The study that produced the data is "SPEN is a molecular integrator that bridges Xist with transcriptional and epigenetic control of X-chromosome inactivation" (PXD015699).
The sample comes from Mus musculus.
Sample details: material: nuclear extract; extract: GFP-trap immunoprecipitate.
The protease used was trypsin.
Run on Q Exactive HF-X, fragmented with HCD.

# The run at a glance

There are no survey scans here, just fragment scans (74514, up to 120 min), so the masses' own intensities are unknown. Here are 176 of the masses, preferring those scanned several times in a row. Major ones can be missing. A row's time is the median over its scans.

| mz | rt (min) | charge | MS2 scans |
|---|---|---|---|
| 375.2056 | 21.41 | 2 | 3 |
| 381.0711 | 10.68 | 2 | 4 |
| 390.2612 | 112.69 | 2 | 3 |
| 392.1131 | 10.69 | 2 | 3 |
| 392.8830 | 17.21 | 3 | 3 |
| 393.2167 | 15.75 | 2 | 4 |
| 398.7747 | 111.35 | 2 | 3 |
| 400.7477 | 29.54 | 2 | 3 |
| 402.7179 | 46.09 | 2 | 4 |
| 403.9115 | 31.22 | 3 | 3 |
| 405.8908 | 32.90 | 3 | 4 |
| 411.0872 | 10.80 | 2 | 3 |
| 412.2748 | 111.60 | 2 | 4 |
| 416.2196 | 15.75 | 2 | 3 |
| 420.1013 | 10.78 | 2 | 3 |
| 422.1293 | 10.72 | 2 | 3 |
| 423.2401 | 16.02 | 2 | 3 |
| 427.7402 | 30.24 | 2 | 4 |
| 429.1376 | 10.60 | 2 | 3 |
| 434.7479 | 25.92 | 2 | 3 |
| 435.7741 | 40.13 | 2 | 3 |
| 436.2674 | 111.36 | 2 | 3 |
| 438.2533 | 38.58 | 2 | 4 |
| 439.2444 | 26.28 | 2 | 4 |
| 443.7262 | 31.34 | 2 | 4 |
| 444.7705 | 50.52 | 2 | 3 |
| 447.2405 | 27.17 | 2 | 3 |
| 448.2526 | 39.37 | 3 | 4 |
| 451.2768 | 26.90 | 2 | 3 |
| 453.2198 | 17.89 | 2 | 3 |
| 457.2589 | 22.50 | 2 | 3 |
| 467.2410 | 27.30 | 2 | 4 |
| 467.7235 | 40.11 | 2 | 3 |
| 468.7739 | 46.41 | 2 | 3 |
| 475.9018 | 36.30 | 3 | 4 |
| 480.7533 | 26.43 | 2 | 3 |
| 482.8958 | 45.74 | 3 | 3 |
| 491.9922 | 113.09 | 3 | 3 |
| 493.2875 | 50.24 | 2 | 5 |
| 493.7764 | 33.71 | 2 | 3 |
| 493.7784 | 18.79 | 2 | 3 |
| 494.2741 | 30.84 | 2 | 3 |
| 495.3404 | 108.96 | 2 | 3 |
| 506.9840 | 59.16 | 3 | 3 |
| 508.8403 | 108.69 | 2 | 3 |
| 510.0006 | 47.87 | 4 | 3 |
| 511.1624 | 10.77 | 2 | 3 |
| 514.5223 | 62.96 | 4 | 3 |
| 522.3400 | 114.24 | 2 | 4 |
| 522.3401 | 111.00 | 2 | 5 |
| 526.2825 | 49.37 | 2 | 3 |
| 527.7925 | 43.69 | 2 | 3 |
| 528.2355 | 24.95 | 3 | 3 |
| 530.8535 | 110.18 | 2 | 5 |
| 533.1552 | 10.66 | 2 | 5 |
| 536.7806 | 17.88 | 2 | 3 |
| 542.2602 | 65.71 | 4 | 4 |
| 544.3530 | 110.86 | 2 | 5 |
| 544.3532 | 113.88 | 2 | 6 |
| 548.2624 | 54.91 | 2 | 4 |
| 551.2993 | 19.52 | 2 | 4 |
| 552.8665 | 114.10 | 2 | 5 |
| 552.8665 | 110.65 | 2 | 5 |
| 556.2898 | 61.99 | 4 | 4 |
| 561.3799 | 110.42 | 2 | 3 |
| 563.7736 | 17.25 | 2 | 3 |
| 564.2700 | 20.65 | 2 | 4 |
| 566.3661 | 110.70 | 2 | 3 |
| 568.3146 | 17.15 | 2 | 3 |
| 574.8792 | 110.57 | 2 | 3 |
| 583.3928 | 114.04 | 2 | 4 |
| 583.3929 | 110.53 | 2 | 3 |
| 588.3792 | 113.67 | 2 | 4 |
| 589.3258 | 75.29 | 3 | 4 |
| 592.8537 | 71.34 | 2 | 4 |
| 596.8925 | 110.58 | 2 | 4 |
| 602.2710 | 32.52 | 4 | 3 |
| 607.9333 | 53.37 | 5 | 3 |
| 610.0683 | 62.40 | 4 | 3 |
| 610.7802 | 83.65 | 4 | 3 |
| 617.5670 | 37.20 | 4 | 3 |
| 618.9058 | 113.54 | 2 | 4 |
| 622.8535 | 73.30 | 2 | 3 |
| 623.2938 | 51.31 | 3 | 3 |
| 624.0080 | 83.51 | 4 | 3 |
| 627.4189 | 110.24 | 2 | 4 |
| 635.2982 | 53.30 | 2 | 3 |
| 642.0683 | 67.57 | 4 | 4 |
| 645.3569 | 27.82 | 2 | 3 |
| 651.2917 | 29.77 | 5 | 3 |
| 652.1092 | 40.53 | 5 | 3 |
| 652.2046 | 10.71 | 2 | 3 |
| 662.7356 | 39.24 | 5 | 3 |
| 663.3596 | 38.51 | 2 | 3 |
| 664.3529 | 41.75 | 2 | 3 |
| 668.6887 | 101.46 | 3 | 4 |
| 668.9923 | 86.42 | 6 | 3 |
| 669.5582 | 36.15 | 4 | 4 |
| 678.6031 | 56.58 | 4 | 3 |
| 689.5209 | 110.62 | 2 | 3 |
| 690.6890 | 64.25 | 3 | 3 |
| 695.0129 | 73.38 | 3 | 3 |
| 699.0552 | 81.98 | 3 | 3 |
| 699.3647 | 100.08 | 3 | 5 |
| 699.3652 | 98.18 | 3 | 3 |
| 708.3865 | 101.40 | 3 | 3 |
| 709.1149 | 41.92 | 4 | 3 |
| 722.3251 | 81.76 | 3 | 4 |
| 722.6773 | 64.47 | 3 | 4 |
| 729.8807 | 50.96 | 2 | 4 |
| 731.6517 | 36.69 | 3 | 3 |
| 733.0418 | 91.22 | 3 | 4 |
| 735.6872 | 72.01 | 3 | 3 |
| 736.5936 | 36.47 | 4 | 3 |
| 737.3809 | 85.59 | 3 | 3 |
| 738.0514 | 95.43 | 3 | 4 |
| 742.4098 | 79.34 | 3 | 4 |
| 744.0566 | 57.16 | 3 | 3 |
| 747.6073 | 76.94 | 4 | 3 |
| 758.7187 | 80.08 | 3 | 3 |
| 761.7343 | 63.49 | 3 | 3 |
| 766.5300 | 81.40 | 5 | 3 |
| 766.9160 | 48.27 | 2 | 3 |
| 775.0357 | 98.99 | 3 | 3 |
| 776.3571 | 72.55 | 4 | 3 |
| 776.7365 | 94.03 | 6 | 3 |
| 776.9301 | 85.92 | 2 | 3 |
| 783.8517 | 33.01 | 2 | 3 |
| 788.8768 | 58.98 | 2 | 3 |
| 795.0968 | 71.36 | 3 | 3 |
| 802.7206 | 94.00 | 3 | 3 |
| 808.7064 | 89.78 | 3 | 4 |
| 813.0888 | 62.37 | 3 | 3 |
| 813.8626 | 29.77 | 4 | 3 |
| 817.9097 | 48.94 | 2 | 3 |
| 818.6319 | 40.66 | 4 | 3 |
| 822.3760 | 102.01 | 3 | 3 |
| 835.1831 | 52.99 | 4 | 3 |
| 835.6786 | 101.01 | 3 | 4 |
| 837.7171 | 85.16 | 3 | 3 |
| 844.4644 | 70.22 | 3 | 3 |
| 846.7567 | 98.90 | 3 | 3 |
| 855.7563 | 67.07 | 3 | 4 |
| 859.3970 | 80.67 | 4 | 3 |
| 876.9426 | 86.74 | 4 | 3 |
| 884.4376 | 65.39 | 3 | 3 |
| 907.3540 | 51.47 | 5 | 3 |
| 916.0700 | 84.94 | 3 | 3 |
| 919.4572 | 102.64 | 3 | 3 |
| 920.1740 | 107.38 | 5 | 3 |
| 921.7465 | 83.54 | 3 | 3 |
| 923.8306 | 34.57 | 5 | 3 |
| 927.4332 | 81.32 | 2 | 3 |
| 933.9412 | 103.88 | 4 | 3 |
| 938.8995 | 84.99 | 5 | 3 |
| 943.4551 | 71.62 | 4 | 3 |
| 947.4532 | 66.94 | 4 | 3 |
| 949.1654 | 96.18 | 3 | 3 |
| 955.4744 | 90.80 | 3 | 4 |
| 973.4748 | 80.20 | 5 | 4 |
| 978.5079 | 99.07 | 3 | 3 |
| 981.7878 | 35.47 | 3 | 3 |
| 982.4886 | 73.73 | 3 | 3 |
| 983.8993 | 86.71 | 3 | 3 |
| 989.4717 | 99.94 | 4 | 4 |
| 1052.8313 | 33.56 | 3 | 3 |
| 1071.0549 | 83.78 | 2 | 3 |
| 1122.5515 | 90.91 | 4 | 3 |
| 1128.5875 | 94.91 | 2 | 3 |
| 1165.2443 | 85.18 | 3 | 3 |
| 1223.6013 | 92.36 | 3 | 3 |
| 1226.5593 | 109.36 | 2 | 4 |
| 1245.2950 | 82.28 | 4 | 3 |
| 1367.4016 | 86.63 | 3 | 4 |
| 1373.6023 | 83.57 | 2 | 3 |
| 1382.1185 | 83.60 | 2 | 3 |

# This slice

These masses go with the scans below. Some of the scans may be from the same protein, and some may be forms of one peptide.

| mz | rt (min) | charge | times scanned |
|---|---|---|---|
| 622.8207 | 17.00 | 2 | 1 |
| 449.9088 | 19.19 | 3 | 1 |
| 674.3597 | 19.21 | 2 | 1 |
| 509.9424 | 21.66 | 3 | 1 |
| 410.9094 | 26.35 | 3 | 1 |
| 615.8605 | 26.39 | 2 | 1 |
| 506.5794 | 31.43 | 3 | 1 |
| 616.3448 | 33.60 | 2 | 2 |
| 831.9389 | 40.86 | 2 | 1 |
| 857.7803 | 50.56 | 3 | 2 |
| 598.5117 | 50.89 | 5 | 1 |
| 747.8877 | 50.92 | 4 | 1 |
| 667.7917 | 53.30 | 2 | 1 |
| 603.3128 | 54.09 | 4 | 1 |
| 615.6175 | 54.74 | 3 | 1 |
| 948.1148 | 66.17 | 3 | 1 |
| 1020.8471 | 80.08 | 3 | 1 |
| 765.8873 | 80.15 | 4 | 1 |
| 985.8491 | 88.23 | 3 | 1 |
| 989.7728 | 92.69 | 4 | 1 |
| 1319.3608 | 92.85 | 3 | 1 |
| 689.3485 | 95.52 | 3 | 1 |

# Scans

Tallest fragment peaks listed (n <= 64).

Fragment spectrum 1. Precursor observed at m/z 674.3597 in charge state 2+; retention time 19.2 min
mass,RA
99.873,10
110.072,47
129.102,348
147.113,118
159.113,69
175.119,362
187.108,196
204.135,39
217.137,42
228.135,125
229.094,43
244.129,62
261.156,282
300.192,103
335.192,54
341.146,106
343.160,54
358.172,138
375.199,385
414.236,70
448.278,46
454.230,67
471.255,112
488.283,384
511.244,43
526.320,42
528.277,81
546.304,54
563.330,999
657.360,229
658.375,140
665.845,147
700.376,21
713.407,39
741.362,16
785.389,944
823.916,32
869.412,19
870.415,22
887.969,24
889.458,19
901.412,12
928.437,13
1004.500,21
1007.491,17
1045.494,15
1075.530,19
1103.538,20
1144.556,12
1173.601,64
Candidates:
#1 ALRNNTDPYKR | 90%
From: Nuclear pore complex protein Nup93 (Nup93, Q8BJ71)
Marked peaks: y4 563.330 | b7 785.389 | y1 175.119 | precursor-NH3²⁺ 665.845 | b10 1173.601 | y4-NH3 546.304 | int. NN 229.094 | y8 1007.491

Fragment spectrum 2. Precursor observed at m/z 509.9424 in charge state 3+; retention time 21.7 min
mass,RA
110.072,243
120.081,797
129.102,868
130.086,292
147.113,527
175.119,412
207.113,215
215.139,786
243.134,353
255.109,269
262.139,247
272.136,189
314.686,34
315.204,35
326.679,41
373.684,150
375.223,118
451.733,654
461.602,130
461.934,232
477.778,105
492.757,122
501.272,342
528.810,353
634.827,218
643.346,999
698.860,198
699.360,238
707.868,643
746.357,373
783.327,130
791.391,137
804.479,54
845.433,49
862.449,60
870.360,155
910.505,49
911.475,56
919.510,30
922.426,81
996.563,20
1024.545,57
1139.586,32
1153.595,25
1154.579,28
Candidates:
#1 LENDGSRKPGVIDK | 99%
From: Nuclear pore complex protein Nup93 (Nup93, Q8BJ71)
Marked peaks: y12²⁺ 643.346 | y1-H2O 129.102 | a2 215.139 | y13²⁺ 707.868 | y1 147.113 | b2 243.134 | y10²⁺ 528.810 | y1-NH3 130.086 | y2 262.139 | y13-NH3²⁺ 699.360 | y12-NH3²⁺ 634.827 | y13-H2O²⁺ 698.860 | y3 375.223 | y6²⁺ 314.686 | b11 1153.595

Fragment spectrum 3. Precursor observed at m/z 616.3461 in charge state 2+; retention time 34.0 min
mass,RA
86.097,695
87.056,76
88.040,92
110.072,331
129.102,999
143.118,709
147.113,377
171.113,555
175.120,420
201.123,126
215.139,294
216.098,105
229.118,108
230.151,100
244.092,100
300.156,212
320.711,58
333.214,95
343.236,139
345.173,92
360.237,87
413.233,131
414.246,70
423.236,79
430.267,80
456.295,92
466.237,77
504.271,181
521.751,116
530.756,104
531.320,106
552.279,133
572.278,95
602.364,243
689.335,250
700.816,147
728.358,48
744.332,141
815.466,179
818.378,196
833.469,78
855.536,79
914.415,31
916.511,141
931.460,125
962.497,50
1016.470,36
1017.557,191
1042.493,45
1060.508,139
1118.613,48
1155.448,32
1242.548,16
Candidates:
#1 LTTTGQVTSPVK | 99%
From: DNA ligase 3 (Lig3, P97386)
Marked peaks: y1-H2O 129.102 | Imm-L/I 86.097 | y1 147.113 | b2 215.139 | y10 1017.557 | y8 815.466 | y9 916.511 | y3 343.236 | y4-NH3 413.233 | y5 531.320 | y4 430.267 | y11 1118.613

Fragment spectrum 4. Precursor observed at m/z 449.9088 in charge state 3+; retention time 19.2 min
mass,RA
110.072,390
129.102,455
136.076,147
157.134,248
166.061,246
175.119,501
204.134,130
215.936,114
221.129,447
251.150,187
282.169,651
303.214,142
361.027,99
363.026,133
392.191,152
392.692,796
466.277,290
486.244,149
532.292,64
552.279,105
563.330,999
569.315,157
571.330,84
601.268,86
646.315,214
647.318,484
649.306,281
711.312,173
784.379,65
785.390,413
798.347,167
Same neutral mass as scan 1, at another charge and at about the same time. The peaks in common include that scan's b7, y1 and y4.
Candidates:
#1 ALRNNTDPYKR | 99%
From: Nuclear pore complex protein Nup93 (Nup93, Q8BJ71)
Marked peaks: y4 563.330 | y4²⁺ 282.169 | y1 175.119 | b7 785.390 | y3 466.277 | a2 157.134 | b5 569.315 | int. RNNT 486.244 | Imm-Y 136.076 | y2 303.214

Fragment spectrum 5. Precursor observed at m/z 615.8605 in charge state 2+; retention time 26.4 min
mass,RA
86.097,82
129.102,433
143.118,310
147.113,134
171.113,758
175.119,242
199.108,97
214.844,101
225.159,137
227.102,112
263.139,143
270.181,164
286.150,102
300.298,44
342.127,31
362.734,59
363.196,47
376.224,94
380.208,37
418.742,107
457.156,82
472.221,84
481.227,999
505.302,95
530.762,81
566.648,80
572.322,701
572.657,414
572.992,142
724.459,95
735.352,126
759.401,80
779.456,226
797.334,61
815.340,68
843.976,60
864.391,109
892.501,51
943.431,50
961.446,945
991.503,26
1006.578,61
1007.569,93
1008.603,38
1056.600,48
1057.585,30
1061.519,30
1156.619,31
Candidates:
#1 VYIMPKPARR | 90%
From: Integrator complex subunit 4 (Ints4, Q8CIM8)
Marked peaks: y1 175.119 | b2 263.139 | y6 724.459 | b3 376.224 | Imm-L/I 86.097 | y6²⁺ 362.734 | b9 1056.600

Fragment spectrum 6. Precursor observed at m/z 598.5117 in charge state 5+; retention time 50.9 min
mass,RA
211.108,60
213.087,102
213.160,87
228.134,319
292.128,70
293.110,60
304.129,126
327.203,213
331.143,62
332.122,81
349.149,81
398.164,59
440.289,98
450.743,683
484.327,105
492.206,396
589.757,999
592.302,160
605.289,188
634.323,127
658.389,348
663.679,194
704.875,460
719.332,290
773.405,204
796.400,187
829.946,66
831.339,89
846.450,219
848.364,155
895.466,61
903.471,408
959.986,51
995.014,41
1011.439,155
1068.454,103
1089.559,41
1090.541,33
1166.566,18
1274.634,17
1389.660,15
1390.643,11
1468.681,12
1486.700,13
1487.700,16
Candidates:
#1 VQVLYPDGQAQMIHPKPADFRNPGPGR | 90%
From: Integrator complex subunit 4 (Ints4, Q8CIM8)
Marked peaks: y8²⁺ 450.743 | y13²⁺ 704.875 | b16²⁺ 903.471 | b2 228.134 | b3 327.203 | y14²⁺ 773.405 | y18³⁺ 663.679 | y11²⁺ 592.302 | int. PD 213.087 | b4 440.289 | int. VL 213.160 | y15²⁺ 829.946 | int. AQM 331.143 | y16²⁺ 895.466 | b2-NH3 211.108 | int. PDGQ 398.164 | y18²⁺ 995.014 | y11-NH3 1166.566
Likely also present: SGFGGMSSPVIR, 2+, precursor 597.80. Ions: b3 292.128 | b4 349.149 | y4 484.327 | y6 658.389 | y8 846.450

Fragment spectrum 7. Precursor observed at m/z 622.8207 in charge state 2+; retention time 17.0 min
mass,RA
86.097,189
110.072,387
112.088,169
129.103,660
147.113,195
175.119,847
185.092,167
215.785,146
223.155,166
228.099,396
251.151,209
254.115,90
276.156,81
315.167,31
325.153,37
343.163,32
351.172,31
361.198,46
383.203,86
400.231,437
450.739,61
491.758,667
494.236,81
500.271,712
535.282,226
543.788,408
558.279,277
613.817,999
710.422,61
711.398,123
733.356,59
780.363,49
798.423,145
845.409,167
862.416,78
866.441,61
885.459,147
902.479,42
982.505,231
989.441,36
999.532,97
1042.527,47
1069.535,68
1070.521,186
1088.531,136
Candidates:
#1 GTSPSSATRPQR | 90%
From: Nuclear pore complex protein Nup93 (Nup93, Q8BJ71)
Marked peaks: precursor-H2O²⁺ 613.817 | y1 175.119 | y9²⁺ 500.271 | y9-NH3²⁺ 491.758 | y3 400.231 | y10²⁺ 543.788 | b3-H2O 228.099 | y9-NH3 982.505 | y10-NH3²⁺ 535.282 | b11 1070.521 | Imm-R-NH3 112.088 | int. SP 185.092 | b9 845.409 | y8-NH3 885.459 | y7-NH3 798.423 | y6-NH3 711.398 | y9 999.532 | y3-NH3 383.203 | y10-NH3 1069.535 | a11 1042.527 | y8 902.479 | b4-H2O 325.153 | b4 343.163 | a4 315.167

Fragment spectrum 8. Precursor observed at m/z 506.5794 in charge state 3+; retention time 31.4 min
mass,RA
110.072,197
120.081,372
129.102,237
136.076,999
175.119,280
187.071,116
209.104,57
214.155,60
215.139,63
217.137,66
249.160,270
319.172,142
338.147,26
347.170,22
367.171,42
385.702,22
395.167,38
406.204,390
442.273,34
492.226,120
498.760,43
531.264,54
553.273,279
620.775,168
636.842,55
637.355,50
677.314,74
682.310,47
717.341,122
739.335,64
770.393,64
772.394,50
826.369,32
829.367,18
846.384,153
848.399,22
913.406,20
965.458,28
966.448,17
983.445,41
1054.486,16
Candidates:
#1 AKELYSSGEFSSGR | 99%
From: Integrator complex subunit 4 (Ints4, Q8CIM8)
Marked peaks: Imm-Y 136.076 | y4 406.204 | Imm-F 120.081 | y1 175.119 | y5 553.273 | y3 319.172 | int. GE 187.071 | y7 739.335 | y6 682.310 | y8 826.369 | b9 965.458 | y9 913.406

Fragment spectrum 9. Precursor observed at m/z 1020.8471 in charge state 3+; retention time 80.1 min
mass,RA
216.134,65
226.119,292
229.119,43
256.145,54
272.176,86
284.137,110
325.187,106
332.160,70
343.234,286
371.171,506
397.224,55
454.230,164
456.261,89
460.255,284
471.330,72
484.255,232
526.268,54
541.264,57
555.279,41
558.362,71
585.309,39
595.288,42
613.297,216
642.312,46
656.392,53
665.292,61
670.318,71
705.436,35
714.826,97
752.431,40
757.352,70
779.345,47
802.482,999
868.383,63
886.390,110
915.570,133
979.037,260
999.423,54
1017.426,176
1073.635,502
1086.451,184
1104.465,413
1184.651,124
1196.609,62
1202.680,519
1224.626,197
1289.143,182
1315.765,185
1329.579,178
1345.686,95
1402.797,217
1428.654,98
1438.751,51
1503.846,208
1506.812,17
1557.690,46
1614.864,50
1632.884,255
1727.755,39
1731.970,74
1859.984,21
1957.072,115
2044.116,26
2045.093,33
Candidates:
#1 PSWLEGSEMSPQVETSIEGTIPFSKPVK | 40%
#2 SPWLEGSEMSPQVETSIEGTIPFSKPVK | 35%
The order of two neighbouring residues is in doubt.
Marked peaks under the best match: y7 802.482 | y11 1202.680 | b3 371.171 | y10 1073.635 | b10 1104.465 | int. PQ 226.119 | y3 343.234 | int. PFSK 460.255 | y18²⁺ 979.037 | y15 1632.884 | b4 484.255 | y13 1402.797 | b5 613.297 | y14 1503.846 | y23²⁺ 1224.626 | y12 1315.765 | b10-H2O 1086.451 | y24²⁺ 1289.143 | b12 1329.579 | int. PQVE 454.230 | y8 915.570 | y18 1957.072 | b8 886.390 | int. PQV 325.187 | b13 1428.654 | y25²⁺ 1345.686 | a4 456.261 | y16 1731.970 | y4 471.330 | y5 558.362 | b6 670.318 | b7 757.352 | int. PFS 332.160 | int. SK 216.134 | b8-H2O 868.383 | b9-H2O 999.423 | y15-H2O 1614.864 | int. PQVETS 642.312 | b14 1557.690 | int. VE 229.119 | b5-H2O 595.288 | int. PQVET 555.279 | y14²⁺ 752.431 | b16-H2O 1727.755 | y6 705.436 | y19 2044.116

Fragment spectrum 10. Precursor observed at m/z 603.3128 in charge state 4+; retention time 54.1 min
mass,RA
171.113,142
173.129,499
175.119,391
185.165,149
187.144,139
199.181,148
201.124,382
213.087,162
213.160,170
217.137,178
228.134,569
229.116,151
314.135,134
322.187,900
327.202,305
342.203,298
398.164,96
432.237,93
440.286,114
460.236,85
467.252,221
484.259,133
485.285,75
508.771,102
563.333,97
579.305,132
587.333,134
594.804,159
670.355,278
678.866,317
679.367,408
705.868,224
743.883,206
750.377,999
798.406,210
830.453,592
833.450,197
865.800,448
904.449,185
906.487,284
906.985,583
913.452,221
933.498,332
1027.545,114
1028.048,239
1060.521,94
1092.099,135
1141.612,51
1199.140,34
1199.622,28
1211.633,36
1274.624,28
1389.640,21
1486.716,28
Relative to scan 6, this peptide measures about 578.30 Da lighter. Shared peaks include scan 6's b2, b3 and b4. Shifted by that mass, divided by the ion's charge: that scan's y14²⁺ to 484.259 (y8²⁺ here), y18²⁺ to 705.868 (y12²⁺ here).
Candidates:
#1 VQVLYPDGQAQMIHPKPADFR | 99%
From: Integrator complex subunit 4 (Ints4, Q8CIM8)
Marked peaks: y2 322.187 | y7 830.453 | b2 228.134 | y1 175.119 | b3 327.202 | y11²⁺ 670.355 | y12²⁺ 705.868 | y14²⁺ 798.406 | y16²⁺ 904.449 | y8²⁺ 484.259 | b4 440.286 | int. PDGQ 398.164 | y10 1211.633

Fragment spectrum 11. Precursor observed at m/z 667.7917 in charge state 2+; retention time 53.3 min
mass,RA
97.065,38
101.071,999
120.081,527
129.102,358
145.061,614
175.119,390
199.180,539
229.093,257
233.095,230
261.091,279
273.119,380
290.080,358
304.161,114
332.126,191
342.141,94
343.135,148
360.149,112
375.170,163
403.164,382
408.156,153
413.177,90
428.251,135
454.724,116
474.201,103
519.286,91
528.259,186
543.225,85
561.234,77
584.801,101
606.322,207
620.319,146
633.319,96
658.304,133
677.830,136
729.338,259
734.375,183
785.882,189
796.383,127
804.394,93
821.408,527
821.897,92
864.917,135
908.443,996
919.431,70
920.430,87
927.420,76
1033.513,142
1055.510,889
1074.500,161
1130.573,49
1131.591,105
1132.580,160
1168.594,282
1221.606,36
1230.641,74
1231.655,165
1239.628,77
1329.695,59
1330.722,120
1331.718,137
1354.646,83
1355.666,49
Candidates:
#1 MEFMYSGVENK | 90%
From: Integrator complex subunit 4 (Ints4, Q8CIM8)
Marked peaks: Imm-F 120.081 | y1-H2O 129.102 | b2 261.091 | a2 233.095 | y9 1074.500 | b3 408.156 | y7 796.383 | y6 633.319 | y8 927.420
Likely also present: SGQSALCDALFSSQSSKER, 3+, precursor 667.65. Ions: b2 145.061 | y1 175.119 | b3 273.119 | y2 304.161 | b4 360.149 | y4 519.286 | y5 606.322 | y6 734.375 | y7 821.408 | y8 908.443 | y9 1055.510 | y10 1168.594 | y11 1239.628

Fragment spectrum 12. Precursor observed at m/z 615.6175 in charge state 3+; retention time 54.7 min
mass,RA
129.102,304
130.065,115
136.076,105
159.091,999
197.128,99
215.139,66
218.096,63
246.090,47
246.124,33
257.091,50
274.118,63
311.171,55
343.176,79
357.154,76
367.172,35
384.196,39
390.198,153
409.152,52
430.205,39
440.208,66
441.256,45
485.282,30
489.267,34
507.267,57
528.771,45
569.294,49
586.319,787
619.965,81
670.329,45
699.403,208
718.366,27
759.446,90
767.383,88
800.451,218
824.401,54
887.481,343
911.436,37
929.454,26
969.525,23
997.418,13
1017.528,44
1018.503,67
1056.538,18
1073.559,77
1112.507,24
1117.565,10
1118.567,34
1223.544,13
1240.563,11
Candidates:
#1 NMYPVQSNSGPYFNAR | 90%
From: Zinc finger matrin-type protein 3 (Zmat3, B9EI21)
Marked peaks: Imm-Y 136.076 | y6 767.383 | y3-NH3 343.176 | a2 218.096 | y4 507.267 | y7 824.401 | b3 409.152 | b2 246.090 | y5 670.329 | y6²⁺ 384.196 | y8 911.436 | y10 1112.507 | y11-NH3 1223.544 | y11 1240.563
Likely also present: GVWSTLPVNEK, 2+, precursor 615.33. Ions: y3 390.198 | b4 430.205 | y4 489.267 | y5 586.319 | y6 699.403 | y7 800.451 | y8 887.481 | y9 1073.559

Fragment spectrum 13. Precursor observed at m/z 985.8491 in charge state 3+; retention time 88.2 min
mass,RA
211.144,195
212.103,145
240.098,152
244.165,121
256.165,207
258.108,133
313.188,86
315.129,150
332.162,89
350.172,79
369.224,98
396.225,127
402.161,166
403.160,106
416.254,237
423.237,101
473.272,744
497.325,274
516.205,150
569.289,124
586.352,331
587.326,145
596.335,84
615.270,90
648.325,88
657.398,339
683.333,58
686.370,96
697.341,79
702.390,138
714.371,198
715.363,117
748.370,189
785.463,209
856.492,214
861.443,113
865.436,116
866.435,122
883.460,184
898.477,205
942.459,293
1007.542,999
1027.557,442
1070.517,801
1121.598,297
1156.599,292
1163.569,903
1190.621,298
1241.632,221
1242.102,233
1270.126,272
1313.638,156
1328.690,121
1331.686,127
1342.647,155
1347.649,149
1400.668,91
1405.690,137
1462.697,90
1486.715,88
Candidates:
#1 VYSVQHLDPQGAQELLEFTIRDLQR | 90%
From: Integrator complex subunit 4 (Ints4, Q8CIM8)
Marked peaks: y17²⁺ 1007.542 | y19²⁺ 1121.598 | b8 942.459 | y3 416.254 | y23³⁺ 898.477 | b6 714.371 | y11²⁺ 702.390 | b13-H2O 1405.690 | b3-H2O 332.162 | b12²⁺ 648.325 | b6-NH3 697.341 | b3 350.172

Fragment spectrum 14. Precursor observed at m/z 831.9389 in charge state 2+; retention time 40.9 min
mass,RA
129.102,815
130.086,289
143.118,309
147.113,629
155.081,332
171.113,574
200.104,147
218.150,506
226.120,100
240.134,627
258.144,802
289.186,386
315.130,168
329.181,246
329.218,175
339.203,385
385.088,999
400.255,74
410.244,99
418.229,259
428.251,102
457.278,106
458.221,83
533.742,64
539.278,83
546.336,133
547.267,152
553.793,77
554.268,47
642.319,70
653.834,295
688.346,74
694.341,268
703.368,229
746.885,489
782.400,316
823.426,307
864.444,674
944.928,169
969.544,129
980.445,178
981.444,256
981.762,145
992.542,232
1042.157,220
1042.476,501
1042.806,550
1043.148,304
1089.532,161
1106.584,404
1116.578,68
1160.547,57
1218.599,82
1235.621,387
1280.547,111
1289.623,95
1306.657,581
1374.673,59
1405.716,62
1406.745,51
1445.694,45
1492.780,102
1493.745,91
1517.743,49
Candidates:
#1 VASVAENKGLFEEAAK | 99%
From: Nuclear pore complex protein Nup93 (Nup93, Q8BJ71)
Marked peaks: y1-H2O 129.102 | b3 258.144 | y8 864.444 | y1 147.113 | b3-H2O 240.134 | y12 1306.657 | b2 171.113 | y2 218.150 | y14²⁺ 746.885 | y10 1106.584 | y11 1235.621 | y3 289.186 | b4-H2O 339.203 | y15²⁺ 782.400 | a2 143.118 | precursor-NH3²⁺ 823.426 | y12²⁺ 653.834 | y1-NH3 130.086 | y6 694.341 | y4 418.229 | int. ASVA 329.181 | y9 992.542 | y13²⁺ 703.368 | int. AEN 315.130 | y5 547.267 | b10 969.544 | b5 428.251 | y14 1492.780 | b5-H2O 410.244 | y12-NH3 1289.623 | b6-H2O 539.278 | y11-NH3 1218.599 | y10²⁺ 553.793 | a5 400.255 | y13 1405.716 | b13 1374.673

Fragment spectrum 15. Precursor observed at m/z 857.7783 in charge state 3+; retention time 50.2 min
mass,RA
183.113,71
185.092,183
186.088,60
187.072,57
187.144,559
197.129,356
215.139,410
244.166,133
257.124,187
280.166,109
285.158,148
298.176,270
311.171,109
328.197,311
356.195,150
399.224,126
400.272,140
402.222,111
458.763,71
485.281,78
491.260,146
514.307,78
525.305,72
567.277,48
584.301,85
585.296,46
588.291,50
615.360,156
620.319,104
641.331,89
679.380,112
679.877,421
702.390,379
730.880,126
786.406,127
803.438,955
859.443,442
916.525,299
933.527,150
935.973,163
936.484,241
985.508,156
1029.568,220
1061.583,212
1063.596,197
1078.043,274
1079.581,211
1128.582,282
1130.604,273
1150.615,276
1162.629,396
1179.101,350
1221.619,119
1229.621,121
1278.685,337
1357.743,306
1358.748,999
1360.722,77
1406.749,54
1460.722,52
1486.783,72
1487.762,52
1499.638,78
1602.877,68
Candidates:
#1 LTTTGQVTS[Phospho]PVKGASFITSTNPRK | 85%
#2 LTTTGQVT[Phospho]SPVKGASFITSTNPRK | 10%
Same sequence; the site is what is uncertain.
From: DNA ligase 3 (Lig3, P97386)
Marked peaks under the best match: y7 803.438 | a2 187.144 | b2 215.139 | y6 702.390 | b2-H2O 197.129 | y22²⁺ 1179.101 | y12 1278.685 | y8 916.525 | y21²⁺ 1128.582 | y10 1150.615 | y20²⁺ 1078.043 | b3-H2O 298.176 | y21-H3PO4²⁺ 1079.581 | y9 1063.596 | y17²⁺ 935.973 | y5 615.360 | y18²⁺ 985.508 | int. GQV 285.158 | y3 400.272 | y7-NH3 786.406 | b4-H2O 399.224 | y23²⁺ 1229.621 | y7²⁺ 402.222 | b6-H2O 584.301 | y4 514.307 | y8²⁺ 458.763 | y15 1602.877 | int. GQ 186.088 | y13 1406.749 | b6-NH3 585.296

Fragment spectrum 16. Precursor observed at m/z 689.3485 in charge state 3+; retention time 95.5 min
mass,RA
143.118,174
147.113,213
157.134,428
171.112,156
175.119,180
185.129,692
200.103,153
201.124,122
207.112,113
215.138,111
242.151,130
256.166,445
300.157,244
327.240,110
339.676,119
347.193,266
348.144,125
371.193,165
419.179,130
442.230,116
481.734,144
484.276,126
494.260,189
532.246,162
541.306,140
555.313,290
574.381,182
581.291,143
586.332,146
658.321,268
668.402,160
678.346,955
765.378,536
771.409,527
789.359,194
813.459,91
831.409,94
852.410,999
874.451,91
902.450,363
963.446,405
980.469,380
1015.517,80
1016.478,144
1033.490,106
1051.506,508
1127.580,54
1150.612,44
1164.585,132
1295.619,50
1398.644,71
Candidates:
#1 IAAVEALCMLAQSSPSFAEK | 99%
From: Integrator complex subunit 4 (Ints4, Q8CIM8)
Marked peaks: y8 852.410 | y6 678.346 | b2 185.129 | y7 765.378 | b8 771.409 | y10 1051.506 | b3 256.166 | a2 157.134 | y9-NH3 963.446 | y9 980.469 | b9 902.450 | b6 555.313 | y3 347.193 | int. AVE 300.157 | y1 147.113 | y4 494.260 | int. AV-CO 143.118 | int. AAVE 371.193 | b7 668.402 | int. AV 171.112 | int. AQ 200.103 | y9-H2O²⁺ 481.734 | y5 581.291 | y11 1164.585 | int. AAV 242.151 | int. ALCM 419.179 | b5 484.276 | y6²⁺ 339.676 | y10-H2O 1033.490 | a9 874.451 | y13 1398.644 | y12 1295.619

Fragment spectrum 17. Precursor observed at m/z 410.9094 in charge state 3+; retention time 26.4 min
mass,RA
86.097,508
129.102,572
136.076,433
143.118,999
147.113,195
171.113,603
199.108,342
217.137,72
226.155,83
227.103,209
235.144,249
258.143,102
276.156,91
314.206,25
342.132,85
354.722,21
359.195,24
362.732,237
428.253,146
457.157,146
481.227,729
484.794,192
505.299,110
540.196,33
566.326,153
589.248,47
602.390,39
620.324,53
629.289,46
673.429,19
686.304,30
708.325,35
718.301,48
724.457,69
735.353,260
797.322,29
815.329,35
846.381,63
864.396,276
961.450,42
Candidates:
#1 VYIMPKPARR | 99%
From: Integrator complex subunit 4 (Ints4, Q8CIM8)
Marked peaks: Imm-L/I 86.097 | Imm-Y 136.076 | a2 235.144 | y6²⁺ 362.732 | y8²⁺ 484.794 | y9²⁺ 566.326 | y7²⁺ 428.253 | y6 724.457 | y5²⁺ 314.206
Likely also present: GLVPEDDTKEK, 3+, precursor 410.88. Ions: y1 147.113 | b2 171.113 | y2 276.156 | y4 505.299 | y5 620.324 | y6 735.353 | y7 864.396 | y8 961.450

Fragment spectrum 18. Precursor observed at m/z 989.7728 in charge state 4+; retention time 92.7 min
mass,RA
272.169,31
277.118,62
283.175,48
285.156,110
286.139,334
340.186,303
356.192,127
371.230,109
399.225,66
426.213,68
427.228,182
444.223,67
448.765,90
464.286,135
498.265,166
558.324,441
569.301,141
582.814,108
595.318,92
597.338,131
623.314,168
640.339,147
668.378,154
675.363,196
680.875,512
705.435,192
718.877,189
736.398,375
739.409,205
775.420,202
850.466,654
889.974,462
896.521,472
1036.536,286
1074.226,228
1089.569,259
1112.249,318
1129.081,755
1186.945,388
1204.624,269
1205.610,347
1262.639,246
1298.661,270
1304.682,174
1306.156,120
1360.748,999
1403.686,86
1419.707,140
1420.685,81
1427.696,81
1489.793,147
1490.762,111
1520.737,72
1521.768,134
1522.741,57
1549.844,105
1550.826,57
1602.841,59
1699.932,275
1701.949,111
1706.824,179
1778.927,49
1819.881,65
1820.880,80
Candidates:
#1 GLDISHISQRLESLSAATTFEPLEPVKDTDIQGFLK | 90%
From: Nuclear pore complex protein Nup93 (Nup93, Q8BJ71)
Marked peaks: y12 1360.748 | b21²⁺ 1129.081 | y15²⁺ 850.466 | y12²⁺ 680.875 | b17²⁺ 889.974 | b7 736.398 | b3 286.139 | int. EPL 340.186 | y9 1036.536 | y15 1699.932 | b24²⁺ 1298.661 | y19²⁺ 1089.569 | y29³⁺ 1074.226 | b14²⁺ 775.420 | b12²⁺ 675.363 | y6 705.435 | b13²⁺ 718.877 | b6 623.314 | y13 1489.793 | b13-NH3 1419.707 | y4 464.286 | a4 371.230 | y10²⁺ 582.814 | b14 1549.844 | a6 595.318 | b4 399.225 | int. FE 277.118 | b17 1778.927

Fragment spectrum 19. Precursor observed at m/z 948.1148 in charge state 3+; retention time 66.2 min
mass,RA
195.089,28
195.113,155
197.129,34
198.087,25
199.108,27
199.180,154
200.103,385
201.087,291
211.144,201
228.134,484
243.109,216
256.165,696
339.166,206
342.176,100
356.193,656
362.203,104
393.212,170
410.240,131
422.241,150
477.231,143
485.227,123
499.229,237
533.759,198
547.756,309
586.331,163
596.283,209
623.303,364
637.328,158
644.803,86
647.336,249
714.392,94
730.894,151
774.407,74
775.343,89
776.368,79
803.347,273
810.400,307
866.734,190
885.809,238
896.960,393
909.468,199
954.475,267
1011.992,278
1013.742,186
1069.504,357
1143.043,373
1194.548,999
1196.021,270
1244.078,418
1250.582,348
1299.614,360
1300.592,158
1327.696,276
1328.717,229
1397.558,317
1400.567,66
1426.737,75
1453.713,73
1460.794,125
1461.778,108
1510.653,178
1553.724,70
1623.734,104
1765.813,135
Candidates:
#1 LNQVCFDDDGTSSPQDRLTLSQFQK | 99%
From: Nuclear pore complex protein Nup93 (Nup93, Q8BJ71)
Marked peaks: y21²⁺ 1194.548 | b3 356.193 | b2 228.134 | y22²⁺ 1244.078 | y16²⁺ 896.960 | y20²⁺ 1143.043 | y23-NH3²⁺ 1299.614 | y19²⁺ 1069.504 | y18²⁺ 1011.992 | b7-NH3 803.347 | y17²⁺ 954.475 | b3-NH3 339.166 | y5 637.328 | y12²⁺ 730.894 | y3 422.241 | y12 1460.794 | int. NQV 342.176 | y13²⁺ 774.407
Likely also present: YGPQYGHPPPPPPPPDYGPHADSPVLM[Oxidation]VYGLDQSK, 4+, precursor 947.45. Ions: y3 362.203 | y4 477.231 | y6 647.336 | y7 810.400 | y8 909.468

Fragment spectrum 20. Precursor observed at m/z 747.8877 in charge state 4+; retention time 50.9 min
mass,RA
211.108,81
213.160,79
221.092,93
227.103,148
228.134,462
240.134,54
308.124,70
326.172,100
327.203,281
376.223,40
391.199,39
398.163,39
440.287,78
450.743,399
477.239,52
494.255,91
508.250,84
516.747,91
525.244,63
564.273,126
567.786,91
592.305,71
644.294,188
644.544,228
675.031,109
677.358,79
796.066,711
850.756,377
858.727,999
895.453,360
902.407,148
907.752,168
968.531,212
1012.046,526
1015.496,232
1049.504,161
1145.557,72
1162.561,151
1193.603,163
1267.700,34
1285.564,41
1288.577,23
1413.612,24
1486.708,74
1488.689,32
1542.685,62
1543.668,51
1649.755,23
The same neutral mass as scan 6, in a different charge state and at about the same time. The peaks in common include that scan's b2, b3, b4, y8²⁺, y11²⁺ and y16²⁺.
Candidates:
#1 VQVLYPDGQAQMIHPKPADFRNPGPGR | 90%
From: Integrator complex subunit 4 (Ints4, Q8CIM8)
Marked peaks: y22³⁺ 796.066 | b2 228.134 | y8²⁺ 450.743 | y16²⁺ 895.453 | b3 327.203 | y9 1015.496 | y22²⁺ 1193.603 | y9²⁺ 508.250 | b2-NH3 211.108 | b4 440.287 | y11²⁺ 592.305 | int. VLY 376.223

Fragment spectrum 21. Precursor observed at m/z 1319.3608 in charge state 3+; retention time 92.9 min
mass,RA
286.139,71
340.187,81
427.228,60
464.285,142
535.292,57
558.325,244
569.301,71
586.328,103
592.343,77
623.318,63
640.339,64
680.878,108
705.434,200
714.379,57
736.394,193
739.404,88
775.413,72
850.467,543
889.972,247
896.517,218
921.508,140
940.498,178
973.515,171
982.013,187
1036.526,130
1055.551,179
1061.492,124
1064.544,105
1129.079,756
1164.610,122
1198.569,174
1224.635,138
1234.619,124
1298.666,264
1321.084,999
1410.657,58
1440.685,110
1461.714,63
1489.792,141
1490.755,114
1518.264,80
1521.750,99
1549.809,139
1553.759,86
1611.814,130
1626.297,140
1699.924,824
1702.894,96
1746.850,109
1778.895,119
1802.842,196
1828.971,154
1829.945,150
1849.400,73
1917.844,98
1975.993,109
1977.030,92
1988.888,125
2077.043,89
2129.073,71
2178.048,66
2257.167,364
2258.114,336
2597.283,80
Same neutral mass as scan 18, in a different charge state and at about the same time. The peaks in common include scan 18's b24²⁺, y4, y6, y9, y12²⁺, y13, y15 and y15²⁺.
Candidates:
#1 GLDISHISQRLESLSAATTFEPLEPVKDTDIQGFLK | 90%
From: Nuclear pore complex protein Nup93 (Nup93, Q8BJ71)
Marked peaks: y15 1699.924 | b21²⁺ 1129.079 | y15²⁺ 850.467 | b21 2257.167 | b24²⁺ 1298.666 | b17²⁺ 889.972 | y6 705.434 | b7 736.394 | b19-H2O²⁺ 982.013 | b20-H2O²⁺ 1055.551 | b18²⁺ 940.498 | y16 1828.971 | y4 464.285 | y13 1489.792 | y8 921.508 | b30²⁺ 1626.297 | b14 1549.809 | y9 1036.526 | y10 1164.610 | y12²⁺ 680.878 | b20²⁺ 1064.544 | int. EPL 340.187 | b28²⁺ 1518.264 | y5 592.343 | b14²⁺ 775.413 | b3 286.139 | b6 623.318

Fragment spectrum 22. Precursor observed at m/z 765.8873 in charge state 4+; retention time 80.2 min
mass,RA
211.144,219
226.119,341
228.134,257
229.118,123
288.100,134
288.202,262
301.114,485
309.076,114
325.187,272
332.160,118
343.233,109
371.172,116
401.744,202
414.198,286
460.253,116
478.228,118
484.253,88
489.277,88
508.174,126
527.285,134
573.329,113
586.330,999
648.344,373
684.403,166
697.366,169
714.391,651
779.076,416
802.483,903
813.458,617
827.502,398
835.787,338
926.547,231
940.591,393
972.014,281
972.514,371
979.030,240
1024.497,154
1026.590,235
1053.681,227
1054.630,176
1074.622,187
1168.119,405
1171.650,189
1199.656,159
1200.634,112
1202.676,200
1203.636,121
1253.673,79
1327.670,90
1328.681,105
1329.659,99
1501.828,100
Candidates:
#1 SPWLEGSEMSPQVETSIEGTIPFSKPVK | 60%
From: Integrator complex subunit 4 (Ints4, Q8CIM8), if the peptide is right
Marked peaks: y7 802.483 | y18²⁺ 979.030 | y7²⁺ 401.744 | y11 1202.676 | b3 371.172 | y3 343.233 | b4 484.253

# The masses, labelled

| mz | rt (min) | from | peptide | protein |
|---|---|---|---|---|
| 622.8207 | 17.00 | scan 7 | GTSPSSATRPQR | Nup93 |
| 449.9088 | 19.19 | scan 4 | ALRNNTDPYKR | Nup93 |
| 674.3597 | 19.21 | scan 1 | ALRNNTDPYKR | Nup93 |
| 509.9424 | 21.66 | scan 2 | LENDGSRKPGVIDK | Nup93 |
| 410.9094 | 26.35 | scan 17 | VYIMPKPARR | Ints4 |
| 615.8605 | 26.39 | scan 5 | VYIMPKPARR | Ints4 |
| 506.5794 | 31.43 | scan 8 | AKELYSSGEFSSGR | Ints4 |
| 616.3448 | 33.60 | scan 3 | LTTTGQVTSPVK | Lig3 |
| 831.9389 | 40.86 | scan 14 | VASVAENKGLFEEAAK | Nup93 |
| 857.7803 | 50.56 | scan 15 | LTTTGQVTS[Phospho]PVKGASFITSTNPRK (site uncertain) | Lig3 |
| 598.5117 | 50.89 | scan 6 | VQVLYPDGQAQMIHPKPADFRNPGPGR | Ints4 |
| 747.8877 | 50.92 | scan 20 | VQVLYPDGQAQMIHPKPADFRNPGPGR | Ints4 |
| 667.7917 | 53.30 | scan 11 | MEFMYSGVENK | Ints4 |
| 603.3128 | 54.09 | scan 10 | VQVLYPDGQAQMIHPKPADFR | Ints4 |
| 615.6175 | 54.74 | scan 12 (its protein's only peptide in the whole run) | NMYPVQSNSGPYFNAR | Zmat3 (rests on one peptide) |
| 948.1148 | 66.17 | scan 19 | LNQVCFDDDGTSSPQDRLTLSQFQK | Nup93 |
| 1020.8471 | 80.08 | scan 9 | PSWLEGSEMSPQVETSIEGTIPFSKPVK (only a guess) | - |
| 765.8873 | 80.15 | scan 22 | SPWLEGSEMSPQVETSIEGTIPFSKPVK (uncertain) | Ints4, if the peptide is right |
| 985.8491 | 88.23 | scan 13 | VYSVQHLDPQGAQELLEFTIRDLQR | Ints4 |
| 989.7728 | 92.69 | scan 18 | GLDISHISQRLESLSAATTFEPLEPVKDTDIQGFLK | Nup93 |
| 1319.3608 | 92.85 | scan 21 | GLDISHISQRLESLSAATTFEPLEPVKDTDIQGFLK | Nup93 |
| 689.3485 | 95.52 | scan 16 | IAAVEALCMLAQSSPSFAEK | Ints4 |

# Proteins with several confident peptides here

- Scans 1, 2, 4, 7, 14, 18, 19 and 21: 6 peptides of Nuclear pore complex protein Nup93 (Nup93, Q8BJ71). These scans cover residues 68-103, 378-388, 418-442, 587-600, 612-627 and 765-776 of its 819 residues.
- Scans 3 and 15: 2 peptides of DNA ligase 3 (Lig3, P97386). These scans cover residues 203-226 of its 1015 residues.
- Scans 5, 6, 8, 10, 11, 13, 16, 17 and 20: 7 peptides of Integrator complex subunit 4 (Ints4, Q8CIM8). These scans cover residues 340-353, 393-412, 622-646, 708-718, 864-890 and 955-964 of its 964 residues. Scan 22 may belong here too.